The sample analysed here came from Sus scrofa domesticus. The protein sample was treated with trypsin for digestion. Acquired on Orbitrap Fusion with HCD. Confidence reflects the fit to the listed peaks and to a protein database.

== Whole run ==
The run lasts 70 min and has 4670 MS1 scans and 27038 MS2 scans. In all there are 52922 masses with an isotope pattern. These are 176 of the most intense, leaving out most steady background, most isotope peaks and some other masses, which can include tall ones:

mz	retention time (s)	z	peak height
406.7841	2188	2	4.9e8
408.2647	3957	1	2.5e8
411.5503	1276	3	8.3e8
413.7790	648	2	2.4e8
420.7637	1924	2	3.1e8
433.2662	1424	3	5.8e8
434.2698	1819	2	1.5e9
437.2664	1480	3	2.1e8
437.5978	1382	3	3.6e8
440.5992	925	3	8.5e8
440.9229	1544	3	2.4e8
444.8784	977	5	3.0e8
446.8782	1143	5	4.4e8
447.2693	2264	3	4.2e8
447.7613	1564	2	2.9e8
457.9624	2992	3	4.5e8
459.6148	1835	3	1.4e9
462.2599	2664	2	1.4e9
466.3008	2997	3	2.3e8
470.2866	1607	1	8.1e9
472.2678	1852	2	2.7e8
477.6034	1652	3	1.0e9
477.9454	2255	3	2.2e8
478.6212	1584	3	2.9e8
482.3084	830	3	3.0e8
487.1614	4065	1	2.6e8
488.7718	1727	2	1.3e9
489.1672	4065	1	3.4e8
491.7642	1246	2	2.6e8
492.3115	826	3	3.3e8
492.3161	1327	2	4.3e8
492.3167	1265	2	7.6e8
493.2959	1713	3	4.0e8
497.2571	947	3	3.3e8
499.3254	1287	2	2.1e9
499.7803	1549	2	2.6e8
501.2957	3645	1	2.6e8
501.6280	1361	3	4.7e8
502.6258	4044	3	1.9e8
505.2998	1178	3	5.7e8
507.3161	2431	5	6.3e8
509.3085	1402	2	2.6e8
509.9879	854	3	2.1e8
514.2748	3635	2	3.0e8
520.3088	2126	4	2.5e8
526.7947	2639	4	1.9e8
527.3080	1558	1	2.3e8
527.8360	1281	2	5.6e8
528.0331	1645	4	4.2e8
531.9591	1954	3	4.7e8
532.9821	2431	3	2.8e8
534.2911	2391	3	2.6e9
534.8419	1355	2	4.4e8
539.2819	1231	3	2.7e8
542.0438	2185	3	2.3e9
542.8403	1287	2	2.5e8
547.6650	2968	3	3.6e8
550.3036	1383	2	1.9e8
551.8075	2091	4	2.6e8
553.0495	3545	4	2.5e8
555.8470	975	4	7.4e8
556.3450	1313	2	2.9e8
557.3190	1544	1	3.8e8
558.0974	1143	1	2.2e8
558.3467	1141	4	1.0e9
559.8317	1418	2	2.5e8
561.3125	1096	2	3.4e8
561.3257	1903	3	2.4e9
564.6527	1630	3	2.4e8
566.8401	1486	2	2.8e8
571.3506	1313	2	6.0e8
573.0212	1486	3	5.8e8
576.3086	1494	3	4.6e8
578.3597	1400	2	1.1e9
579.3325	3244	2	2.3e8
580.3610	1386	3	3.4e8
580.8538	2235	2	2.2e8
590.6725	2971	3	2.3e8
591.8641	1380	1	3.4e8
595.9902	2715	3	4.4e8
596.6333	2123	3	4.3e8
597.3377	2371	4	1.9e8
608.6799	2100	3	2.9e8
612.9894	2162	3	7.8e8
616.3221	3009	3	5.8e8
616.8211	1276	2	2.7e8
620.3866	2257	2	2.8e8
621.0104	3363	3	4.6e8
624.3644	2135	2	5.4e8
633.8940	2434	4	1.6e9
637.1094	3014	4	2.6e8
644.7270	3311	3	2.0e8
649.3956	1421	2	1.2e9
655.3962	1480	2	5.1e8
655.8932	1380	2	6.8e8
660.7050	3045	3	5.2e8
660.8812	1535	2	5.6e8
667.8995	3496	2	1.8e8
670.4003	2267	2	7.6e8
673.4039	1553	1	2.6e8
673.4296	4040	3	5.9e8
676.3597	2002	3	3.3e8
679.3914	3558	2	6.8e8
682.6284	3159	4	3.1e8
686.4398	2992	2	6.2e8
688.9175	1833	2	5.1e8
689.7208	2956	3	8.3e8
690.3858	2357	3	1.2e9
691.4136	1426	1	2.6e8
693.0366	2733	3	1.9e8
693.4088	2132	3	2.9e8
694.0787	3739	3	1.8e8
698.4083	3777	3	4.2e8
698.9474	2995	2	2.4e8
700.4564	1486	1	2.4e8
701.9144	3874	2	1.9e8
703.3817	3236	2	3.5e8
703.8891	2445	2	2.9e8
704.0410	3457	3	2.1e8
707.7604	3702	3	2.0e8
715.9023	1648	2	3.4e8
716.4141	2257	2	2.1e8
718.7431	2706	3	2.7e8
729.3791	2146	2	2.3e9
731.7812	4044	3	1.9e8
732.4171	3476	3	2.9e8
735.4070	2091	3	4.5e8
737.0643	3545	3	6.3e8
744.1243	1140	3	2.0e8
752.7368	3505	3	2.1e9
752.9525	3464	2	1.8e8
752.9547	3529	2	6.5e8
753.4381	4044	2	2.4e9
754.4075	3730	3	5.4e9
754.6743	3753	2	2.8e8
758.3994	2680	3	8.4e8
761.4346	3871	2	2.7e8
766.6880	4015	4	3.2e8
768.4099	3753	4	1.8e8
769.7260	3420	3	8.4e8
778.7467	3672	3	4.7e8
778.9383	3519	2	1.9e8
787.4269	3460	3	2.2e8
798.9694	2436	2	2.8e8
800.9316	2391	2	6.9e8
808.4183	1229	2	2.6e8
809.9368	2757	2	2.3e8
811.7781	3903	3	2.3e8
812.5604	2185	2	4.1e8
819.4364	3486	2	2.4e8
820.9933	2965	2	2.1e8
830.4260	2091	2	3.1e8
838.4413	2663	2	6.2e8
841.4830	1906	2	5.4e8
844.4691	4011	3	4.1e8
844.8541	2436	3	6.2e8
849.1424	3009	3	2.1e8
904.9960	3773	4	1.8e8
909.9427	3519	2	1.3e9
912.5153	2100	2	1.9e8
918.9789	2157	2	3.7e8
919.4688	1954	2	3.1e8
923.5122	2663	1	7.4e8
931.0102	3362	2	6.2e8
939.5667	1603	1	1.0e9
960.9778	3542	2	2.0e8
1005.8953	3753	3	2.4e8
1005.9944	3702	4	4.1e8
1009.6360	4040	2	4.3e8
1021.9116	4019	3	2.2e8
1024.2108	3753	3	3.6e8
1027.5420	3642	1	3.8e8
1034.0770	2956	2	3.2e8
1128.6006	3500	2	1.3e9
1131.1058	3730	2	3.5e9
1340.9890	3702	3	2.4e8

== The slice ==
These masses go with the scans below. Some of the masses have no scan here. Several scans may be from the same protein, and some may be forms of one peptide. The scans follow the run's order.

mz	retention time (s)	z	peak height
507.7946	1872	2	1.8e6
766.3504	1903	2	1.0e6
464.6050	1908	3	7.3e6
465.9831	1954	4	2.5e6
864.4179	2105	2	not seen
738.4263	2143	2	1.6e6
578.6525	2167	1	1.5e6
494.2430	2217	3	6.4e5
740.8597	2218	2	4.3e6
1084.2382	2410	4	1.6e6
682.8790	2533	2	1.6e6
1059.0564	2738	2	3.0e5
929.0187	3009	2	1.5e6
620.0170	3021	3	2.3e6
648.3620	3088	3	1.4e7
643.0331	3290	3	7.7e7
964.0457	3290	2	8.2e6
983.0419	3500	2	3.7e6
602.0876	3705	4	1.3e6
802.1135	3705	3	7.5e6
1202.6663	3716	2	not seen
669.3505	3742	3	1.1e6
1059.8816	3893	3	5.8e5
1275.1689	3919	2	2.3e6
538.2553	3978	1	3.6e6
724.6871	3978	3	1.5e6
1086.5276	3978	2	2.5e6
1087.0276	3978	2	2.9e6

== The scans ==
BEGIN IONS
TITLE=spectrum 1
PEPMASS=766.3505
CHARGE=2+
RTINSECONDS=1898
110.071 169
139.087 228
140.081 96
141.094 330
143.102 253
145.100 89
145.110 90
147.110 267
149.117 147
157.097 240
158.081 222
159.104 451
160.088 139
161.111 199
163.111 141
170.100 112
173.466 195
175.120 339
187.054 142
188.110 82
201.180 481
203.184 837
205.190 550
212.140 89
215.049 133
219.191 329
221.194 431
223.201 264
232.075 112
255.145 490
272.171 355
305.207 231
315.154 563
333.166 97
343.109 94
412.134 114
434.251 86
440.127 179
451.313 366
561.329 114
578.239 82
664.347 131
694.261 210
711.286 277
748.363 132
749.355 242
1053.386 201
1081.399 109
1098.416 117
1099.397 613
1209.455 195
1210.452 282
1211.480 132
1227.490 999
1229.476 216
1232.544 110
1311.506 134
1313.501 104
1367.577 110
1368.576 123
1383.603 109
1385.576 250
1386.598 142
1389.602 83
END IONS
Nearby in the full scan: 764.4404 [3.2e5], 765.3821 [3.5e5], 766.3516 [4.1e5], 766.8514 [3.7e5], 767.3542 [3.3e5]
Possible identities: unknown

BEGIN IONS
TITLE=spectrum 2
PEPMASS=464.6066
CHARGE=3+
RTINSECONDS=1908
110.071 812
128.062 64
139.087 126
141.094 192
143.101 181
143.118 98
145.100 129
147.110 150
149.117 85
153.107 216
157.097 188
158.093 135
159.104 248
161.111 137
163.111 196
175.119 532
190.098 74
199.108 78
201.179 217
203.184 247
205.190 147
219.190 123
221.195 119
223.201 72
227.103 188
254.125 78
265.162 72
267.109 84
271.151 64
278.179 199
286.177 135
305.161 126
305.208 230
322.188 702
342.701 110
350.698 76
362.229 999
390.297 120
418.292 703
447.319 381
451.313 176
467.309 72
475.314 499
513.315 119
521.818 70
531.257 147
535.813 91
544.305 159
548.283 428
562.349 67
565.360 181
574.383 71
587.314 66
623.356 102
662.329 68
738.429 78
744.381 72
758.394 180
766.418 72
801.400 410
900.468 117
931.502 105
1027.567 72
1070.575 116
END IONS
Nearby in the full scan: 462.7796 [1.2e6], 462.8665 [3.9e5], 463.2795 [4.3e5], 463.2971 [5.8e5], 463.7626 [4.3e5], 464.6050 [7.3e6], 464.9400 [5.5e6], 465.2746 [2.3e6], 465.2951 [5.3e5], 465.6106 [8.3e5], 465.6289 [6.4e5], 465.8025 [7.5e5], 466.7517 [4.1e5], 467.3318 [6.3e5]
Possible identities:
1) [+304.2054]-GLVGGRPEFR, 0.99
Source protein: Basement membrane-specific heparan sulfate proteoglycan core protein (A0A481BCW8)
Ion assignments: y1+ +R = 175.119; y2+ +F = 322.188; y4+ +PE = 548.283; b1+ +[+304.2054]-G = 362.229; b2+ +L = 475.314; b3+ +V = 574.383; b8++ = 535.813; y1-NH3+ = 158.093; y2-NH3+ = 305.161; y4-NH3+ = 531.257; y6-NH3+ = 744.381; y7-NH3+ = 801.400; y8-NH3+ = 900.468; a2+ = 447.319; int GGR = 271.151; whole tag = 305.208

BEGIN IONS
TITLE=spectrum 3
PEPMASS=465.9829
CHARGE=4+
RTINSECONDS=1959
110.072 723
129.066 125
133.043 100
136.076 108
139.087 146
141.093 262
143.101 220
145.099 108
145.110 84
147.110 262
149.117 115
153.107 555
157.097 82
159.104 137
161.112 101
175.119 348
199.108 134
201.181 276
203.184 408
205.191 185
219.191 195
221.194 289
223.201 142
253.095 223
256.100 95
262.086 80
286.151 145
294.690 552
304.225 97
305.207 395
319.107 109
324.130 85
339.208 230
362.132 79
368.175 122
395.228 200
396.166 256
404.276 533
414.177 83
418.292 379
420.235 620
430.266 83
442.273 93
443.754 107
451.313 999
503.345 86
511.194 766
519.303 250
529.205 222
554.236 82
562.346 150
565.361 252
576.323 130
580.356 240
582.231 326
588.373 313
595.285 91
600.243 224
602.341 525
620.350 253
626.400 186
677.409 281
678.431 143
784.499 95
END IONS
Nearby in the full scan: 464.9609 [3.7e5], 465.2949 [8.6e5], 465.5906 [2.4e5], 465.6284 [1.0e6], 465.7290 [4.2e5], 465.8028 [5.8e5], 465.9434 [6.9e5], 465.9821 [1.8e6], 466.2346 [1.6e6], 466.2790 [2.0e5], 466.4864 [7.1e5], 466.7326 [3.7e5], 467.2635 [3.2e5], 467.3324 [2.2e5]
Possible identities:
1) EFHDAIEC[+57.0215]TGIHK[+304.2054], 0.99
Source protein: Orosomucoid 1 (ORM1, A0A8D1M5U1)
Ion assignments: y1+ +K[+304.2054] = 451.313; y2+ +H = 588.373; y2++ = 294.690; y5++ +TGI = 430.266; b3+ +EFH = 414.177; b4+ +D = 529.205; b5+ +A = 600.243; b3-H2O+ = 396.166; b4-H2O+ = 511.194; b4-H2O++ = 256.100; b5-H2O+ = 582.231; int C[+57.0215]TG = 319.107; int HDA = 324.130; Imm-H = 110.072; Imm-C(cam) = 133.043

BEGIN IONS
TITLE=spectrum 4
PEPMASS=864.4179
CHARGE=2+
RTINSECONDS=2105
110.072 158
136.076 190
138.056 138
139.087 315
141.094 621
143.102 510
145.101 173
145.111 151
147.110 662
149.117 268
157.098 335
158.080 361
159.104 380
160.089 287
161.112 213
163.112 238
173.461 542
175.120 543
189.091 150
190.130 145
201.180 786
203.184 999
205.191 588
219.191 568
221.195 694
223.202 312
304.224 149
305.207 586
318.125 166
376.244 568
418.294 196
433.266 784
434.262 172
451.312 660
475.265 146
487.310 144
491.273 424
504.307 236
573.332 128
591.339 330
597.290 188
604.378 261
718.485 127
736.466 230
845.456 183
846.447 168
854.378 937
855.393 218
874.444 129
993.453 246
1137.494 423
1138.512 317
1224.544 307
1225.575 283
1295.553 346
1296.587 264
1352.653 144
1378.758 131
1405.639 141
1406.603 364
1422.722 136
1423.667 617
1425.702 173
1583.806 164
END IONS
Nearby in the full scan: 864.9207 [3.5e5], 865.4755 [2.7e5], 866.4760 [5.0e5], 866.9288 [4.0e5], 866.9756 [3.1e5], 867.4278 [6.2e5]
Possible identities:
1) [+304.2054]-QASPADAGEYVC[+57.0215]R, 0.99
Source protein: Basement membrane-specific heparan sulfate proteoglycan core protein (A0A481BCW8)
Ion assignments: y1+ +R = 175.120; y4+ +YVC[+57.0215] = 597.290; y7+ +AGE = 854.378; y10+ +PAD = 1137.494; y11+ +S = 1224.544; y12+ +A = 1295.553; b1+ +[+304.2054]-Q = 433.266; b2+ +A = 504.307; b3+ +S = 591.339; b6+ +PAD = 874.444; y2-NH3+ = 318.125; b3-H2O+ = 573.332; Imm-Y = 136.076

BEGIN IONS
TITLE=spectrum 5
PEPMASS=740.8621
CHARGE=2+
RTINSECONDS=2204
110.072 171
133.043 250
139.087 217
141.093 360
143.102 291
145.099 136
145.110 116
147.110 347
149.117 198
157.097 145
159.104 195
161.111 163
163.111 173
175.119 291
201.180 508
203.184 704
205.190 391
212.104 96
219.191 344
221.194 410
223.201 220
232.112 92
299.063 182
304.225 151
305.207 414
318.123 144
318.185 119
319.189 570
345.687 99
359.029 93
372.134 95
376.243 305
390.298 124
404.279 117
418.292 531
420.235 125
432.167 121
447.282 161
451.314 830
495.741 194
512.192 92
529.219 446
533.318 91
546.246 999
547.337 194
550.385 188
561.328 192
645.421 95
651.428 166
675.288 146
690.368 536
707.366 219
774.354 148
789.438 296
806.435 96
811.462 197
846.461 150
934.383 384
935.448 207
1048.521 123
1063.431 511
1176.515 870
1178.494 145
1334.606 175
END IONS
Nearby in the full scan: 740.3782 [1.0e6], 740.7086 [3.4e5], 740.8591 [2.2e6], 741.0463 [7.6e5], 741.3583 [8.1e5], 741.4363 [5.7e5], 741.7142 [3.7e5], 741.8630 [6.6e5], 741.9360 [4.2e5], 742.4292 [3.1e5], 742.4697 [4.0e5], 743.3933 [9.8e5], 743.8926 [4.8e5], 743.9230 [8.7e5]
Possible identities:
1) [+304.2054]-LEC[+57.0215]VEPNC[+57.0215]R, 0.99
Source protein: Large ribosomal subunit protein eL42 (RPL36A, P83884)
Ion assignments: y1+ +R = 175.119; y4+ +PNC[+57.0215] = 546.246; y5+ +E = 675.288; y6+ +V = 774.354; y7+ +C[+57.0215] = 934.383; y8+ +E = 1063.431; b1+ +[+304.2054]-L = 418.292; b2+ +E = 547.337; b3+ +C[+57.0215] = 707.366; b4+ +V = 806.435; y2-NH3+ = 318.123; y3-NH3+ = 432.167; y4-NH3+ = 529.219; a1+ = 390.298; int PNC[+57.0215] = 372.134; Imm-C(cam) = 133.043

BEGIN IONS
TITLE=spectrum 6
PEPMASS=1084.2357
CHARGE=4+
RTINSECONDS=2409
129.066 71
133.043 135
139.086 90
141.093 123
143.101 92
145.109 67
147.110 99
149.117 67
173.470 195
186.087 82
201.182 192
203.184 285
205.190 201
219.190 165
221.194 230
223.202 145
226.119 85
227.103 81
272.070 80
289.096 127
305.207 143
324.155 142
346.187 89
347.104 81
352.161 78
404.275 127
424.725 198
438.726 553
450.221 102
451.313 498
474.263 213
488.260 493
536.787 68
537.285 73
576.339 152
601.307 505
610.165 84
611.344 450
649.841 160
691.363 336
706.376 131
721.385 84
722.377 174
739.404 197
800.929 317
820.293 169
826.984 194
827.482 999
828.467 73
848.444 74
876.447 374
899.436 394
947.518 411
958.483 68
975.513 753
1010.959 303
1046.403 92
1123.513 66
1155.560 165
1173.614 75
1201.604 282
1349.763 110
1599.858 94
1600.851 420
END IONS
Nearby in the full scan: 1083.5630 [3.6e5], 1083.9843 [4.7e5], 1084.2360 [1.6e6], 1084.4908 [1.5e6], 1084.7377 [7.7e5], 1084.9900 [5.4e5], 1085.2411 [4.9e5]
Possible identities:
1) [+304.2054]-RDDGQVPEPISC[+57.0215]SC[+57.0215]DPQGSISNQC[+57.0215]DAAGQC[+57.0215]QC[+57.0215]K[+304.2054] picked at isotope +1, 0.80
2) [+304.2054]-RDDGQVPEPISC[+57.0215]SC[+57.0215]DPQGSISN[+0.9840]QC[+57.0215]DAAGQC[+57.0215]QC[+57.0215]K[+304.2054], 0.05
Source protein: Basement membrane-specific heparan sulfate proteoglycan core protein (A0A481BCW8)
Ion assignments (best match): y1+ +K[+304.2054] = 451.313; y2+ +C[+57.0215] = 611.344; y3+ +Q = 739.404; y4+ +C[+57.0215] = 899.436; y4++ = 450.221; y7+ +AGQ = 1155.560; b2+ +[+304.2054]-RD = 576.339; b3+ +D = 691.363; b3++ = 346.187; b5+ +GQ = 876.447; b5++ = 438.726; b6+ +V = 975.513; b6++ = 488.260; b7++ +P = 536.787; b8+ +E = 1201.604; b8++ = 601.307; b10++ +PI = 706.376; b15++ = 1010.959; b17++ +PQ = 1123.513; y3-NH3+ = 722.377; b6-NH3+ = 958.483; a5+ = 848.444; a6+ = 947.518; a8+ = 1173.614; int AG = 129.066; int GQ = 186.087; int PQ = 226.119; int PE = 227.103; int QC[+57.0215] = 289.096; int PEP = 324.155; int C[+57.0215]DA = 347.104; Imm-C(cam) = 133.043; b7++ 13C = 537.285

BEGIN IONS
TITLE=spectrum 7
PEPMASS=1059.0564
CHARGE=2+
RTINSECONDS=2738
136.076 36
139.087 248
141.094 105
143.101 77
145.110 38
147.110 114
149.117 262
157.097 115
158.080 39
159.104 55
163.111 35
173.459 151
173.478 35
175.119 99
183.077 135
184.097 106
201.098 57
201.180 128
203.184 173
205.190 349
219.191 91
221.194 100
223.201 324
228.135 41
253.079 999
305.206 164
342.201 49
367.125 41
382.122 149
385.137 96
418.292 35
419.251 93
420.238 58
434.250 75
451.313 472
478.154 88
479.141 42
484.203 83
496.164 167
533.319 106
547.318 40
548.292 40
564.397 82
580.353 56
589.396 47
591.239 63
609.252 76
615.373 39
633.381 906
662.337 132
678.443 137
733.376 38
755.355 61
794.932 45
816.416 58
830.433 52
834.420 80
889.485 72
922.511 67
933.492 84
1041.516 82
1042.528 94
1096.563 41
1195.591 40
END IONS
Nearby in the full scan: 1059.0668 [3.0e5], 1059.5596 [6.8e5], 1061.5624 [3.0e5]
Possible identities:
1) [+304.2054]-NQDATVYVGGLDEK[+304.2054], 0.90
Source protein: Splicing factor 3B subunit 4 (SF3B4, A0A8D1J3P2)
Ion assignments: y1+ +K[+304.2054] = 451.313; y2+ +E = 580.353; y6+ = 922.511; b1+ +[+304.2054]-N = 419.251; b2+ +Q = 547.318; b3+ +D = 662.337; b4+ +A = 733.376; b5+ +T = 834.420; b6+ +V = 933.492; b7+ +Y = 1096.563; b5-H2O+ = 816.416; Imm-Y = 136.076

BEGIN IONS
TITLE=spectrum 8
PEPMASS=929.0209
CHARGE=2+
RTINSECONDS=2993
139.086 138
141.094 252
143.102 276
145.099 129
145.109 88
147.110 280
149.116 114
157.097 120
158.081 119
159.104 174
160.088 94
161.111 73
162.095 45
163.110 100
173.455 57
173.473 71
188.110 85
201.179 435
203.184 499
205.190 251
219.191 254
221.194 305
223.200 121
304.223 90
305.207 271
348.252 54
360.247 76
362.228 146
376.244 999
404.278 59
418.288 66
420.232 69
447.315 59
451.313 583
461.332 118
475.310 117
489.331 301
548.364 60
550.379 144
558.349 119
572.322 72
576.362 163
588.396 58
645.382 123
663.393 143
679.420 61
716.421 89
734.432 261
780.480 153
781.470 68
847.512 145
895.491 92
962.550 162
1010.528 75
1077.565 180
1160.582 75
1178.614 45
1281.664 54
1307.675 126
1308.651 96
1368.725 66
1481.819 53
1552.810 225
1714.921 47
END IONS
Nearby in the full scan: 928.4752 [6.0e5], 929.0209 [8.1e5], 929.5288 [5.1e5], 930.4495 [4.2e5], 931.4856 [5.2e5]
Possible identities:
1) [+304.2054]-ALSSALDDTEVK[+304.2054], 0.99
Source protein: Vesicle-associated membrane protein-associated protein B (VAPB, A5GFS8)
Ion assignments: y1+ +K[+304.2054] = 451.313; y2+ +V = 550.379; y3+ +E = 679.420; y4+ +T = 780.480; y5+ +D = 895.491; y6+ +D = 1010.528; y9+ +SAL = 1281.664; y10+ +S = 1368.725; y11+ +L = 1481.819; b1+ +[+304.2054]-A = 376.244; b2+ +L = 489.331; b3+ +S = 576.362; b4+ +S = 663.393; b5+ +A = 734.432; b6+ +L = 847.512; b7+ +D = 962.550; b8+ +D = 1077.565; b9+ +T = 1178.614; b10+ +E = 1307.675; b3-H2O+ = 558.349; b4-H2O+ = 645.382; b5-H2O+ = 716.421; b9-H2O+ = 1160.582; a1+ = 348.252; a2+ = 461.332; a3+ = 548.364

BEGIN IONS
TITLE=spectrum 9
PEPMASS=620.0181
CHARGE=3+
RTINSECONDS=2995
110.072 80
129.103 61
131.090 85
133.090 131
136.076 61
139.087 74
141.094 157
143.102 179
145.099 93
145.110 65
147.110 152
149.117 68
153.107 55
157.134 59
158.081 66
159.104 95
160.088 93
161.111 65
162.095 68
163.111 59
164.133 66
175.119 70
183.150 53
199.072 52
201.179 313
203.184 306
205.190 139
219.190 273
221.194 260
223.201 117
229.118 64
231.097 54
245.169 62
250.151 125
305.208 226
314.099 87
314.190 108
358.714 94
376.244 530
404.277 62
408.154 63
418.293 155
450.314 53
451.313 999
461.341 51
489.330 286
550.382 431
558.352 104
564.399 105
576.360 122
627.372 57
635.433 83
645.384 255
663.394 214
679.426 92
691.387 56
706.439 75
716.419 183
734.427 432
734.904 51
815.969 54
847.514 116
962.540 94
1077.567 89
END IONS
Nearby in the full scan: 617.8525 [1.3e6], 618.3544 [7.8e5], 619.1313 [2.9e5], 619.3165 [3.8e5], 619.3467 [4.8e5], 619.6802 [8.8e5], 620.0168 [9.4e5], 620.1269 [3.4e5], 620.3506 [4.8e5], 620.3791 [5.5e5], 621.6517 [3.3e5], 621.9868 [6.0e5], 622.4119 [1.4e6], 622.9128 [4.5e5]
Possible identities:
1) [+304.2054]-ALSSALDDTEVK[+304.2054] picked at isotope +1, 0.99
Source protein: Vesicle-associated membrane protein-associated protein B (VAPB, A5GFS8)
Ion assignments: y1+ +K[+304.2054] = 451.313; y2+ +V = 550.382; y3+ +E = 679.426; b1+ +[+304.2054]-A = 376.244; b2+ +L = 489.330; b3+ +S = 576.360; b4+ +S = 663.394; b5+ +A = 734.427; b6+ +L = 847.514; b7+ +D = 962.540; b8+ +D = 1077.567; b3-H2O+ = 558.352; b4-H2O+ = 645.384; b5-H2O+ = 716.419; a2+ = 461.341; a5+ = 706.439; int LD = 229.118; int TE = 231.097; whole tag = 305.208

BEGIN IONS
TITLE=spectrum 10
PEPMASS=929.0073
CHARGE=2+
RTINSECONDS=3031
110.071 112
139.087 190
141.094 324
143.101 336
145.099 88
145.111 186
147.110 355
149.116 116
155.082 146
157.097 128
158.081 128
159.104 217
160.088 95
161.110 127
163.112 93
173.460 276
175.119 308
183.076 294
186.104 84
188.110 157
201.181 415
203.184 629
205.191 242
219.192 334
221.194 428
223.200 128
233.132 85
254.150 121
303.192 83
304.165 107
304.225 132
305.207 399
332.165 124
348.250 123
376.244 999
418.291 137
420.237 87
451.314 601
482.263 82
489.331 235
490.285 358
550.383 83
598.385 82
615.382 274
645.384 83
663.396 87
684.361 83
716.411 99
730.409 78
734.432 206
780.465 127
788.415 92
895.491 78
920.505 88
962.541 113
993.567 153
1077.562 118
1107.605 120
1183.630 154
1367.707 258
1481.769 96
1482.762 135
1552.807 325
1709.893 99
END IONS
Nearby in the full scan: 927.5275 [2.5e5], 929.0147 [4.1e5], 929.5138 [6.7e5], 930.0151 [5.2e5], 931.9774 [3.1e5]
The same precursor as scan 8. The peaks in common include that scan's b4+, b5+, b7+, b8+, y1+, y2+, y4+ and y5+.
Possible identities:
1) [+304.2054]-ALSSALDDTEVK[+304.2054], 0.90
Source protein: Vesicle-associated membrane protein-associated protein B (VAPB, A5GFS8)
Ion assignments: y1+ +K[+304.2054] = 451.314; y2+ +V = 550.383; y4+ +TE = 780.465; y5+ +D = 895.491; y11+ = 1481.769; b1+ +[+304.2054]-A = 376.244; b2+ +L = 489.331; b4+ +SS = 663.396; b5+ +A = 734.432; b7+ +LD = 962.541; b8+ +D = 1077.562; b4-H2O+ = 645.384; b5-H2O+ = 716.411; a1+ = 348.250; p-NH3++ = 920.505; y11+ 13C = 1482.762

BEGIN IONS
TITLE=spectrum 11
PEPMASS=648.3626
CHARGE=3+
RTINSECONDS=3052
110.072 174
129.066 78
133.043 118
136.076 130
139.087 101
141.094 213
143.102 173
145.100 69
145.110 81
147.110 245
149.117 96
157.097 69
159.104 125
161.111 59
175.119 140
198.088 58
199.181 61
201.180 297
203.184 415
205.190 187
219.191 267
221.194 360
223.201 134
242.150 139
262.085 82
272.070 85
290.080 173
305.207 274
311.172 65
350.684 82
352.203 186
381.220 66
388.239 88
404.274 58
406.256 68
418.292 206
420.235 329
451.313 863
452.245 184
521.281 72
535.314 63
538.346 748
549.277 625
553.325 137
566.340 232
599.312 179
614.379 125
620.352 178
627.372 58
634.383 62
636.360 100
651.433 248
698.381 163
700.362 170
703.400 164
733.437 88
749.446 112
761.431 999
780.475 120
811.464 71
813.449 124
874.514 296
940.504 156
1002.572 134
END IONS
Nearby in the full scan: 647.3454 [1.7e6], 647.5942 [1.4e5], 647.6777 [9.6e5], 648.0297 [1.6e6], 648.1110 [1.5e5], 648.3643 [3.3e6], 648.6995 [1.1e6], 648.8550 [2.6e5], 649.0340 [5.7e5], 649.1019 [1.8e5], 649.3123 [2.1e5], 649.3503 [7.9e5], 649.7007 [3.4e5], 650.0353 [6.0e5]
Possible identities:
1) [+304.2054]-TFM[+15.9949]LINSLHDK[+304.2054], 0.90
Source protein: Orosomucoid 1 (ORM1, A0A8D1M5U1)
Ion assignments: y1+ +K[+304.2054] = 451.313; y2+ +D = 566.340; y3+ +H = 703.400; y3++ = 352.203; b1+ +[+304.2054]-T = 406.256; b2+ +F = 553.325; b3+ +M[+15.9949] = 700.362; b4+ +L = 813.449; b2-H2O+ = 535.314; b3-CH4SO+ = 636.360; b4-CH4SO+ = 749.446; Imm-H = 110.072
Probably mixed in: [+304.2054]-DEVILQC[+57.0215]EISK[+304.2054] (3+, m/z 648.03): y2+ = 538.346; b2+ = 549.277; y3+ = 651.433; b4+ = 761.431; y4+ = 780.475; b5+ = 874.514; y5+ = 940.504; b6+ = 1002.572

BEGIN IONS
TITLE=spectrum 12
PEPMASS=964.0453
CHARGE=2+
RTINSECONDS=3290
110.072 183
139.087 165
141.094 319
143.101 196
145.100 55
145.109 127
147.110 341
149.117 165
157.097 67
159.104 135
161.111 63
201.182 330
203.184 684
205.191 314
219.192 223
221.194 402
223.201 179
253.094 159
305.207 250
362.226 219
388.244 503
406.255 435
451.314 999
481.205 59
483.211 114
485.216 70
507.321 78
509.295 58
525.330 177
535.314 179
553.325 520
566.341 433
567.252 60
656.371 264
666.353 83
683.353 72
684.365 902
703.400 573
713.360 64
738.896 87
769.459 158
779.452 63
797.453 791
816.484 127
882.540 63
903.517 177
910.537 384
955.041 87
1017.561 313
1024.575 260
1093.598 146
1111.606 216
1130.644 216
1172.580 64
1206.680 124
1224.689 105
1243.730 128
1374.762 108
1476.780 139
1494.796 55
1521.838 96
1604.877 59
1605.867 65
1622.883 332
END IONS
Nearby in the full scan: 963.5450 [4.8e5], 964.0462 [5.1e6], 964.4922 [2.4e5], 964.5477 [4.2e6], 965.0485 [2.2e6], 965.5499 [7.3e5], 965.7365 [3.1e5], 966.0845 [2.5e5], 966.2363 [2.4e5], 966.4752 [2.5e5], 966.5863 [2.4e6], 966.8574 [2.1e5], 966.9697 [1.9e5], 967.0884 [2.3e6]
Relative to scan 11, the neutral mass is about 15.99 Da lighter. Shared peaks include that scan's b1+, b2+, y1+, y2+ and y3+. Moved by the same mass: scan 11's b3+ to 684.365, b4+ to 797.453.
Possible identities:
1) [+304.2054]-TFMLINSLHDK[+304.2054], 0.99
Source protein: Orosomucoid 1 (ORM1, A0A8D1M5U1)
Ion assignments: y1+ +K[+304.2054] = 451.314; y2+ +D = 566.341; y3+ +H = 703.400; y4+ +L = 816.484; y5+ +S = 903.517; y6+ +N = 1017.561; y7+ +I = 1130.644; y8+ +L = 1243.730; y9+ +M = 1374.762; y10+ +F = 1521.838; b1+ +[+304.2054]-T = 406.255; b2+ +F = 553.325; b3+ +M = 684.365; b4+ +L = 797.453; b5+ +I = 910.537; b6+ +N = 1024.575; b7+ +S = 1111.606; b8+ +L = 1224.689; b10+ +HD = 1476.780; b10++ = 738.896; b2-H2O+ = 535.314; b3-H2O+ = 666.353; b4-H2O+ = 779.452; b7-H2O+ = 1093.598; b8-H2O+ = 1206.680; a2+ = 525.330; a3+ = 656.371; a4+ = 769.459; a5+ = 882.540; p-H2O++ = 955.041; int HD = 253.094; Imm-H = 110.072

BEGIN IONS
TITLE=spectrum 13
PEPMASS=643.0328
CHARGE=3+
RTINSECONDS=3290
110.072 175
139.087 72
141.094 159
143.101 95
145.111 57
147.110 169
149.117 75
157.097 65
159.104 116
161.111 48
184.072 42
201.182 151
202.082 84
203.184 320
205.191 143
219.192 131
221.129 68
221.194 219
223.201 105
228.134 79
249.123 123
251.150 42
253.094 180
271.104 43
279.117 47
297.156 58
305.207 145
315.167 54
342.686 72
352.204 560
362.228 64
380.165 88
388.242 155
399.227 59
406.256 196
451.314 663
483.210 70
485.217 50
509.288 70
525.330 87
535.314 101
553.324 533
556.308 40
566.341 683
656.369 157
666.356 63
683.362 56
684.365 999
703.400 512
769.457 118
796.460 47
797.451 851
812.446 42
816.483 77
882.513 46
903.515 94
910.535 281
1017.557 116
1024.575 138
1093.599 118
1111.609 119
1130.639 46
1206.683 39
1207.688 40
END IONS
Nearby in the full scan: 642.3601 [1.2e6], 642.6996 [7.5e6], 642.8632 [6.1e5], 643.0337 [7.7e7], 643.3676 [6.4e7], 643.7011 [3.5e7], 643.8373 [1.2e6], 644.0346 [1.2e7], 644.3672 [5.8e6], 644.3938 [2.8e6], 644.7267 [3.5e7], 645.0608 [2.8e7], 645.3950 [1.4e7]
The same neutral mass as scan 12, in a different charge state and at about the same time. Shared peaks include scan 12's b7+, y1+, y2+, y3+, y4+, y5+, y6+ and y7+.
Possible identities:
1) [+304.2054]-TFMLINSLHDK[+304.2054], 0.99
Source protein: Orosomucoid 1 (ORM1, A0A8D1M5U1)
Ion assignments: y1+ +K[+304.2054] = 451.314; y2+ +D = 566.341; y3+ +H = 703.400; y3++ = 352.204; y4+ +L = 816.483; y5+ +S = 903.515; y6+ +N = 1017.557; y6++ = 509.288; y7+ +I = 1130.639; b1+ +[+304.2054]-T = 406.256; b2+ +F = 553.324; b3+ +M = 684.365; b4+ +L = 797.451; b5+ +I = 910.535; b6+ +N = 1024.575; b7+ +S = 1111.609; b2-H2O+ = 535.314; b3-H2O+ = 666.356; b7-H2O+ = 1093.599; b8-H2O+ = 1206.683; a2+ = 525.330; a3+ = 656.369; a4+ = 769.457; int NS-H2O = 184.072; int NS = 202.082; int IN = 228.134; int LH = 251.150; int HD = 253.094; int FM = 279.117; int INS-H2O = 297.156; int INS = 315.167; Imm-H = 110.072; b8-H2O+ 13C = 1207.688

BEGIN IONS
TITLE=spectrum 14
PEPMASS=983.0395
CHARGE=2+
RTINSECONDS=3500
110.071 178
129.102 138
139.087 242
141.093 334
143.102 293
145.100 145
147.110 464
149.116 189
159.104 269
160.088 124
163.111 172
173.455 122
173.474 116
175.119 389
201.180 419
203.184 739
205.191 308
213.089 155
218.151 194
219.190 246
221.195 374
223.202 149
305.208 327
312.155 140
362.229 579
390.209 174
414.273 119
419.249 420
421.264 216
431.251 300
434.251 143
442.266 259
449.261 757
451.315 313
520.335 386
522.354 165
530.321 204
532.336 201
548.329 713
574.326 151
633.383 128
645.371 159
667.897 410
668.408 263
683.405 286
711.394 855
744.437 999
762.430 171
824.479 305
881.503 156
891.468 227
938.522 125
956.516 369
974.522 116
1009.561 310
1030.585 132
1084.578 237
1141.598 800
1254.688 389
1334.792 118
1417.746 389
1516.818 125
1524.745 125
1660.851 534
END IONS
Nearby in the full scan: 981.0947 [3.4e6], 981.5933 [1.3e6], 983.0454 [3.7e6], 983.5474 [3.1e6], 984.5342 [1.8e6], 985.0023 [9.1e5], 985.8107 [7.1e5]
Possible identities:
1) [+304.2054]-GSVYIGGAPDVAALTGGR, 0.99
Source protein: Basement membrane-specific heparan sulfate proteoglycan core protein (A0A481BCW8)
Ion assignments: y1+ +R = 175.119; y4+ +TGG = 390.209; y6+ +AL = 574.326; y7+ +A = 645.371; y8+ +V = 744.437; y10+ +PD = 956.516; y12+ +GA = 1084.578; y13+ +G = 1141.598; y14+ +I = 1254.688; y15+ +Y = 1417.746; y16+ +V = 1516.818; b1+ +[+304.2054]-G = 362.229; b2+ +S = 449.261; b3+ +V = 548.329; b4+ +Y = 711.394; b5+ +I = 824.479; b6+ +G = 881.503; b7+ +G = 938.522; b8+ +A = 1009.561; b2-H2O+ = 431.251; b3-H2O+ = 530.321; a2+ = 421.264; a3+ = 520.335; a4+ = 683.405; p-NH3++ = 974.522; int PD = 213.089; int PDV = 312.155

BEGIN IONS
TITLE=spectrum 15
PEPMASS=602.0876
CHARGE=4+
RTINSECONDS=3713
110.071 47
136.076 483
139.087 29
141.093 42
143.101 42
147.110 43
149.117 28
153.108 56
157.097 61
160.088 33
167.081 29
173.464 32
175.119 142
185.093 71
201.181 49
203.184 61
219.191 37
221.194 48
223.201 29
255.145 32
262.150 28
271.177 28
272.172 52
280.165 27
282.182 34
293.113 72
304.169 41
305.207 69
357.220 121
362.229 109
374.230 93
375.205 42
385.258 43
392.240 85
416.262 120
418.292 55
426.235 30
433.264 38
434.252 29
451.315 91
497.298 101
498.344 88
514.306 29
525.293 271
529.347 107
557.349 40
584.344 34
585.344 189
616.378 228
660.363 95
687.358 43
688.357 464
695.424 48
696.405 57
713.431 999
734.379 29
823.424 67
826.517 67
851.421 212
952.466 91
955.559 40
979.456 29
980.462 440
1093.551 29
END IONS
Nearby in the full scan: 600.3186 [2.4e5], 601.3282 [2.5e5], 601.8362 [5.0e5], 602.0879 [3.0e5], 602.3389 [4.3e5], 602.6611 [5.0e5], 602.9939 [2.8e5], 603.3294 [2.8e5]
Possible identities:
1) [+304.2054]-SPLPWQHQLEGDTLIIPR picked at isotope +1, 0.60
Source protein: Basement membrane-specific heparan sulfate proteoglycan core protein (A0A481BCW8), if the peptide is right
Ion assignments: y1+ +R = 175.119; y2+ +P = 272.172; y3+ +I = 385.258; y4+ +I = 498.344; b1+ +[+304.2054]-S = 392.240; y2-NH3+ = 255.145; y8-NH3++ = 434.252; Imm-H = 110.071

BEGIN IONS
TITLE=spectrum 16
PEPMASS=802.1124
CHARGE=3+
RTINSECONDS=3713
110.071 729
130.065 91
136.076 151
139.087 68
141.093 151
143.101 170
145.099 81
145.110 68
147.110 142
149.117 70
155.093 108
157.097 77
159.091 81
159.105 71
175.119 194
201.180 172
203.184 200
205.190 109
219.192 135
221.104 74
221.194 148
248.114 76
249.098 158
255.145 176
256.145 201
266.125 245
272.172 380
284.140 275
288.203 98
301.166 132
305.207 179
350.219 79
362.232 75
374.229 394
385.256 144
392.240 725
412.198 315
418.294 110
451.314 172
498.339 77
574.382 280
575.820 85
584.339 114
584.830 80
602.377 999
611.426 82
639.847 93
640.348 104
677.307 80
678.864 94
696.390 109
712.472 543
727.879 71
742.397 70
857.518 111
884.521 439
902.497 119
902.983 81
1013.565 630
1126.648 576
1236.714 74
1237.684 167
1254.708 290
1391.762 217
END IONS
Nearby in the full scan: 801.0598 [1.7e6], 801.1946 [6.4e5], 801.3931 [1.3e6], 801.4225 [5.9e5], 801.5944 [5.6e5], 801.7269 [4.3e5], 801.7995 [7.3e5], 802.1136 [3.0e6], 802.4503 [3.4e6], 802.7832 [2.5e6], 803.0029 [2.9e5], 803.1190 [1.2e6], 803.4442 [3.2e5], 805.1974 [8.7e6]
Possible identities:
1) [+304.2054]-SPLPWQHQLEGDTLIIPR, 0.99
Source protein: Basement membrane-specific heparan sulfate proteoglycan core protein (A0A481BCW8)
Ion assignments: y1+ +R = 175.119; y2+ +P = 272.172; y3+ +I = 385.256; y4+ +I = 498.339; y5+ +L = 611.426; y6+ +T = 712.472; y8+ +GD = 884.521; y10+ +LE = 1126.648; y11+ +Q = 1254.708; b1+ +[+304.2054]-S = 392.240; b3+ +PL = 602.377; b6+ +PWQ = 1013.565; b7++ +H = 575.820; b8++ +Q = 639.847; b9+ +L = 1391.762; b9++ = 696.390; y2-NH3+ = 255.145; y11-NH3+ = 1237.684; a3+ = 574.382; int PW-CO = 256.145; int QH = 266.125; int PW = 284.140; int PWQ = 412.198; Imm-H = 110.071; Imm-W = 159.091; b8++ 13C = 640.348

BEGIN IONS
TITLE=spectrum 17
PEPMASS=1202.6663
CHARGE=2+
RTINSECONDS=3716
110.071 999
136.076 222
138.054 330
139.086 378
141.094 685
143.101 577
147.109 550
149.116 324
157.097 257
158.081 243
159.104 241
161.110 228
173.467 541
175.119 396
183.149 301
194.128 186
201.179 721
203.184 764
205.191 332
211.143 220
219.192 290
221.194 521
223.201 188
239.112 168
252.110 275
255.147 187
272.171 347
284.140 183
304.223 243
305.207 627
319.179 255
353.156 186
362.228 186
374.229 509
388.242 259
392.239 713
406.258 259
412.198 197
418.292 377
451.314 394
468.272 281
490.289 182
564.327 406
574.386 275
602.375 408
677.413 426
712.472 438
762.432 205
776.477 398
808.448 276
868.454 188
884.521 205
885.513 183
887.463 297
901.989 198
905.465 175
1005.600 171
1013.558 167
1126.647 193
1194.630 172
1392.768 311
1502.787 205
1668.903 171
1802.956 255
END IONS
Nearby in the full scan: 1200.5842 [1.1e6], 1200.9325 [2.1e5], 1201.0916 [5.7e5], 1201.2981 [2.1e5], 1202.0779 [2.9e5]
The same neutral mass as scan 16, at another charge and at about the same time. Shared peaks include scan 16's y1+, y2+, y6+, y8+ and y10+.
Possible identities:
1) [+304.2054]-SPLPWQHQLEGDTLIIPR, 0.99
Source protein: Basement membrane-specific heparan sulfate proteoglycan core protein (A0A481BCW8)
Ion assignments: y1+ +R = 175.119; y2+ +P = 272.171; y6+ = 712.472; y8+ +GD = 884.521; y10+ +LE = 1126.647; y15+ = 1802.956; y15++ = 901.989; b5+ = 885.513; y2-NH3+ = 255.147; a3+ = 574.386; int PWQ = 412.198; Imm-H = 110.071

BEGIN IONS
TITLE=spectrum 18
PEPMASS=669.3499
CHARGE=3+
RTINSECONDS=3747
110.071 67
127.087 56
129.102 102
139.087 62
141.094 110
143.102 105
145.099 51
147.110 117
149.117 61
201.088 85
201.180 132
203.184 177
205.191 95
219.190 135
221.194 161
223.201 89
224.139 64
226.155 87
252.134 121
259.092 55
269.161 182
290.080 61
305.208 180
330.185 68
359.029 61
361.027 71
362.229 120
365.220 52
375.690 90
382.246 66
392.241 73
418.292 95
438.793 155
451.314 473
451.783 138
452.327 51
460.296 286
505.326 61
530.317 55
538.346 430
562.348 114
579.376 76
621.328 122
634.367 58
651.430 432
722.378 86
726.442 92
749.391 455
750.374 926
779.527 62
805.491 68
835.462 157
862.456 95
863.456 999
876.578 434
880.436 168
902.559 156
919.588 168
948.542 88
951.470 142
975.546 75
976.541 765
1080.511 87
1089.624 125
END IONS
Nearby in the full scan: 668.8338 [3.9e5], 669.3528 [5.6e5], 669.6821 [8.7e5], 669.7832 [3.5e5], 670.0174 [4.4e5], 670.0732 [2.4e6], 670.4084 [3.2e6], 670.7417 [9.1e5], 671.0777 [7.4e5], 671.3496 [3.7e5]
Possible identities:
1) [+304.2054]-SIEDMAEEAFQK[+304.2054], 0.99
Source protein: Insulin-degrading enzyme (IDE, A0A0B8RVT7)
Ion assignments: y1+ +K[+304.2054] = 451.314; y2+ +Q = 579.376; y3+ +F = 726.442; b1+ +[+304.2054]-S = 392.241; b2+ +I = 505.326; b3+ +E = 634.367; b4+ +D = 749.391; b5+ +M = 880.436; b6+ +A = 951.470; b7+ +E = 1080.511; y2-NH3+ = 562.348

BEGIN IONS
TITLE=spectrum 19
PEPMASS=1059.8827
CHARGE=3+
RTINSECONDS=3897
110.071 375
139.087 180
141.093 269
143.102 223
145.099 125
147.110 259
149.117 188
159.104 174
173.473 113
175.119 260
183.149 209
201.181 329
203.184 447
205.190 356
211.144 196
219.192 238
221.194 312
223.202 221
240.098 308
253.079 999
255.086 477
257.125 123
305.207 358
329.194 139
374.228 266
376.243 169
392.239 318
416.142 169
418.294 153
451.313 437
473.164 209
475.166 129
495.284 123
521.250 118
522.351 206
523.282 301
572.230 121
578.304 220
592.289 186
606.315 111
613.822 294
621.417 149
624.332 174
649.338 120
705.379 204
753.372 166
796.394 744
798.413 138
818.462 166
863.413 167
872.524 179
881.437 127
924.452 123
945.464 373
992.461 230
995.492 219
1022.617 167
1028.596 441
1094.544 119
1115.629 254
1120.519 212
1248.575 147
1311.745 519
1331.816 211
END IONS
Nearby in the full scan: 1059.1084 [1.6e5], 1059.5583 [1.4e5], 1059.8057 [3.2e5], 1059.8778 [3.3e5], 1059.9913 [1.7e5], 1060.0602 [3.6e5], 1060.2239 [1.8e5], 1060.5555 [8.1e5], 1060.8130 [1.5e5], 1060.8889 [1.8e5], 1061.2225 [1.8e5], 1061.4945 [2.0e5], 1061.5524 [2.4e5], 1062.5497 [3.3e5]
Possible identities:
1) [+304.2054]-ATFSSM[+15.9949]PLAASISAVSLEVAQPGPSEGPR, 0.90
Source protein: Basement membrane-specific heparan sulfate proteoglycan core protein (A0A481BCW8)
Ion assignments: y1+ +R = 175.119; y3+ +GP = 329.194; y8+ = 796.394; y9+ +Q = 924.452; y10+ +A = 995.492; y11+ +V = 1094.544; b6+ = 945.464

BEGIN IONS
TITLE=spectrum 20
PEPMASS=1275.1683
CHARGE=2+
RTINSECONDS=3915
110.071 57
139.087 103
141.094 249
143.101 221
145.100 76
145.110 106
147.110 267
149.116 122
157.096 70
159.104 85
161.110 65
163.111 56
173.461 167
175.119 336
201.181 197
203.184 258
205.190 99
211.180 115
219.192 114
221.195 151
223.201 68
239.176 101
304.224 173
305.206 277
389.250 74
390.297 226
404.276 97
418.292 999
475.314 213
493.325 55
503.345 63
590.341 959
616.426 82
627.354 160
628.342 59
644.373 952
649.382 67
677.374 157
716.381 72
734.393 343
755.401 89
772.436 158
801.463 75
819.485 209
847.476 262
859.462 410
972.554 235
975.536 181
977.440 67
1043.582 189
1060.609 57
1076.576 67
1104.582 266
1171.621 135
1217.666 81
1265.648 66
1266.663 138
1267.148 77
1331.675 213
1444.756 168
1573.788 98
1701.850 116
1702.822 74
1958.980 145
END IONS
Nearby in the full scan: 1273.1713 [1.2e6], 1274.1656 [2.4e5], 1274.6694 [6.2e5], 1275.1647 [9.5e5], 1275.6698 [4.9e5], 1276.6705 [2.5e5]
Possible identities:
1) [+304.2054]-LGDSGIQELC[+57.0215]QALSQPGTTLR picked at isotope +1, 0.99
Source protein: Ribonuclease inhibitor (RNH1, P10775)
Ion assignments: y1+ +R = 175.119; y3+ +TL = 389.250; y6+ +PGT = 644.373; y7+ +Q = 772.436; y8+ +S = 859.462; y9+ +L = 972.554; y10+ +A = 1043.582; y11+ +Q = 1171.621; y12+ +C[+57.0215] = 1331.675; y13+ +L = 1444.756; y14+ +E = 1573.788; y15+ +Q = 1701.850; y18+ +SGI = 1958.980; b1+ +[+304.2054]-L = 418.292; b2+ +G = 475.314; b3+ +D = 590.341; b4+ +S = 677.374; b5+ +G = 734.393; b6+ +I = 847.476; b7+ +Q = 975.536; b8+ +E = 1104.582; b9+ +L = 1217.666; y6-NH3+ = 627.354; y7-NH3+ = 755.401; b5-H2O+ = 716.381; a1+ = 390.297; a4+ = 649.382; a6+ = 819.485; p-H2O++ = 1265.648

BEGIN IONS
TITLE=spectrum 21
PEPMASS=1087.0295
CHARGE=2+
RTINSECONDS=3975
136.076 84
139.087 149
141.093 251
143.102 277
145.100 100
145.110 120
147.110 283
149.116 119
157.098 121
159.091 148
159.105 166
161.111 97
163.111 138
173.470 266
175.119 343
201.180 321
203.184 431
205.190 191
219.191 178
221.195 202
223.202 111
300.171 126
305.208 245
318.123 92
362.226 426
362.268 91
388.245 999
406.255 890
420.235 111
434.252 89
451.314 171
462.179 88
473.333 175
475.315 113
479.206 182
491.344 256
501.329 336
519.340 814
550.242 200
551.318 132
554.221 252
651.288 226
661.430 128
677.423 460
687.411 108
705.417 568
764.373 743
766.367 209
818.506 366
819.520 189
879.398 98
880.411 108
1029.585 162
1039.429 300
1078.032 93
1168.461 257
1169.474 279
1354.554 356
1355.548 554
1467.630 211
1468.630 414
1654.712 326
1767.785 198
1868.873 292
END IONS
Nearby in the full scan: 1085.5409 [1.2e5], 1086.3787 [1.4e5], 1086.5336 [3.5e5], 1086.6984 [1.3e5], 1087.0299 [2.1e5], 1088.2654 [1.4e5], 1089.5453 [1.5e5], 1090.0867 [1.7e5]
Possible identities:
1) [+304.2054]-TLWLWEC[+57.0215]DITASGC[+57.0215]R picked at isotope +1, 0.99
Source protein: Ribonuclease inhibitor (RNH1, P10775)
Ion assignments: y1+ +R = 175.119; y4+ +SGC[+57.0215] = 479.206; y5+ +A = 550.242; y6+ +T = 651.288; y7+ +I = 764.373; y8+ +D = 879.398; y9+ +C[+57.0215] = 1039.429; y10+ +E = 1168.461; y11+ +W = 1354.554; y12+ +L = 1467.630; b1+ +[+304.2054]-T = 406.255; b2+ +L = 519.340; b3+ +W = 705.417; b4+ +L = 818.506; y2-NH3+ = 318.123; y4-NH3+ = 462.179; b2-H2O+ = 501.329; b3-H2O+ = 687.411; a2+ = 491.344; a3+ = 677.423; p-NH3++ = 1078.032; int LW = 300.171; Imm-W = 159.091; y11+ 13C = 1355.548; y12+ 13C = 1468.630

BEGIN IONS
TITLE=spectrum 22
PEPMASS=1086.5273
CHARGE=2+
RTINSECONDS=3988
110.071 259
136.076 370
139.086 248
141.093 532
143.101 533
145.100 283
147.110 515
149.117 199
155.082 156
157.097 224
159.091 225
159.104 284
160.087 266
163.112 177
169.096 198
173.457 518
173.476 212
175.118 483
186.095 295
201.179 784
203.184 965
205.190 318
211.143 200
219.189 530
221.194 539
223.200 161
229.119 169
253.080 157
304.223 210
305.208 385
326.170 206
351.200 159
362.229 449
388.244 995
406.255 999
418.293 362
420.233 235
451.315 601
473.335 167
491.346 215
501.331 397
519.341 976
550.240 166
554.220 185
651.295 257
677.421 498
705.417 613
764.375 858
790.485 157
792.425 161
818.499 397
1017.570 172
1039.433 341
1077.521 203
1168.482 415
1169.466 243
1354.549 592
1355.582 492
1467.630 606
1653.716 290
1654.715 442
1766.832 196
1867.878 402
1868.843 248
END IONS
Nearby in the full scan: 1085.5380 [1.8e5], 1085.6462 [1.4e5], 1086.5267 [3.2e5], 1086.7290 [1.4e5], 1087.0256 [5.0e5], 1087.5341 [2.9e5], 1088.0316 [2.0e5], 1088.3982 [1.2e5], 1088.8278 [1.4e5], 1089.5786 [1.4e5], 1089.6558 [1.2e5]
Possible identities:
1) [+304.2054]-TLWLWEC[+57.0215]DITASGC[+57.0215]R, 0.99
Source protein: Ribonuclease inhibitor (RNH1, P10775)
Ion assignments: y1+ +R = 175.118; y5+ = 550.240; y6+ +T = 651.295; y7+ +I = 764.375; y9+ +C[+57.0215]D = 1039.433; y10+ +E = 1168.482; y11+ +W = 1354.549; y12+ +L = 1467.630; y13+ +W = 1653.716; y14+ +L = 1766.832; b1+ +[+304.2054]-T = 406.255; b2+ +L = 519.341; b3+ +W = 705.417; b4+ +L = 818.499; b2-H2O+ = 501.331; a2+ = 491.346; a3+ = 677.421; p-H2O++ = 1077.521; Imm-W = 159.091; y13+ 13C = 1654.715

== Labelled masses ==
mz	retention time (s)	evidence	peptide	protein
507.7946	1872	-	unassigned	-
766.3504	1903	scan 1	unassigned	-
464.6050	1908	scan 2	[+304.2054]-GLVGGRPEFR	Basement membrane-specific heparan sulfate proteoglycan core protein (A0A481BCW8)
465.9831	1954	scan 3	EFHDAIEC[+57.0215]TGIHK[+304.2054]	ORM1
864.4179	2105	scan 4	[+304.2054]-QASPADAGEYVC[+57.0215]R	Basement membrane-specific heparan sulfate proteoglycan core protein (A0A481BCW8)
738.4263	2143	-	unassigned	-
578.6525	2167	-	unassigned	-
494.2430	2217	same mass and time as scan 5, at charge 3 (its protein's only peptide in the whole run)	[+304.2054]-LEC[+57.0215]VEPNC[+57.0215]R	RPL36A (rests on one peptide)
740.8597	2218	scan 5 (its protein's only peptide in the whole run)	[+304.2054]-LEC[+57.0215]VEPNC[+57.0215]R	RPL36A (rests on one peptide)
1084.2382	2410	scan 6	[+304.2054]-RDDGQVPEPISC[+57.0215]SC[+57.0215]DPQGSISNQC[+57.0215]DAAGQC[+57.0215]QC[+57.0215]K[+304.2054] picked at isotope +1 (uncertain)	Basement membrane-specific heparan sulfate proteoglycan core protein (A0A481BCW8)
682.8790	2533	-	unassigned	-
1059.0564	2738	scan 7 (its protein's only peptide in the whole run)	[+304.2054]-NQDATVYVGGLDEK[+304.2054]	SF3B4 (rests on one peptide)
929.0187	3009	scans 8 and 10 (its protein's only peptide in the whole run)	[+304.2054]-ALSSALDDTEVK[+304.2054]	VAPB (rests on one peptide)
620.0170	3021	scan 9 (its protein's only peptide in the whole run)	[+304.2054]-ALSSALDDTEVK[+304.2054] picked at isotope +1	VAPB (rests on one peptide)
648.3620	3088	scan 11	[+304.2054]-TFM[+15.9949]LINSLHDK[+304.2054]	ORM1
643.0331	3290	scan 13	[+304.2054]-TFMLINSLHDK[+304.2054]	ORM1
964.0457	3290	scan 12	[+304.2054]-TFMLINSLHDK[+304.2054]	ORM1
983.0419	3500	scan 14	[+304.2054]-GSVYIGGAPDVAALTGGR	Basement membrane-specific heparan sulfate proteoglycan core protein (A0A481BCW8)
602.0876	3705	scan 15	[+304.2054]-SPLPWQHQLEGDTLIIPR picked at isotope +1 (uncertain)	Basement membrane-specific heparan sulfate proteoglycan core protein (A0A481BCW8), if the peptide is right
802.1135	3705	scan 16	[+304.2054]-SPLPWQHQLEGDTLIIPR	Basement membrane-specific heparan sulfate proteoglycan core protein (A0A481BCW8)
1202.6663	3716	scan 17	[+304.2054]-SPLPWQHQLEGDTLIIPR	Basement membrane-specific heparan sulfate proteoglycan core protein (A0A481BCW8)
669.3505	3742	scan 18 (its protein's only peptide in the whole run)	[+304.2054]-SIEDMAEEAFQK[+304.2054]	IDE (rests on one peptide)
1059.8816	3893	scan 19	[+304.2054]-ATFSSM[+15.9949]PLAASISAVSLEVAQPGPSEGPR	Basement membrane-specific heparan sulfate proteoglycan core protein (A0A481BCW8)
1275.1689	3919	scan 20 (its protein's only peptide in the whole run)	[+304.2054]-LGDSGIQELC[+57.0215]QALSQPGTTLR picked at isotope +1	RNH1 (rests on one peptide)
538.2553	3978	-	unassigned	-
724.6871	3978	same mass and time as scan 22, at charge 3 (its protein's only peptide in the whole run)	[+304.2054]-TLWLWEC[+57.0215]DITASGC[+57.0215]R	RNH1 (rests on one peptide)
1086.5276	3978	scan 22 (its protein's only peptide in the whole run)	[+304.2054]-TLWLWEC[+57.0215]DITASGC[+57.0215]R	RNH1 (rests on one peptide)
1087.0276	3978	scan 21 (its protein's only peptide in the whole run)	[+304.2054]-TLWLWEC[+57.0215]DITASGC[+57.0215]R picked at isotope +1	RNH1 (rests on one peptide)

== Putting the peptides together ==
- Scans 2, 4, 6, 14, 16, 17 and 19: 6 peptides of Basement membrane-specific heparan sulfate proteoglycan core protein (A0A481BCW8). These scans cover residues 1268-1300, 1499-1527, 2314-2326, 3262-3279, 3739-3748 and 4342-4359 of its 4403 residues. Scan 15 may belong here too.
- Scans 3, 11, 12 and 13: 2 peptides of Orosomucoid 1 (ORM1, A0A8D1M5U1). These scans cover residues 127-137 and 158-170 of its 216 residues.
- Scans 20, 21 and 22: 2 peptides of Ribonuclease inhibitor (RNH1, P10775). These scans cover residues 255-269 and 348-368 of its 456 residues.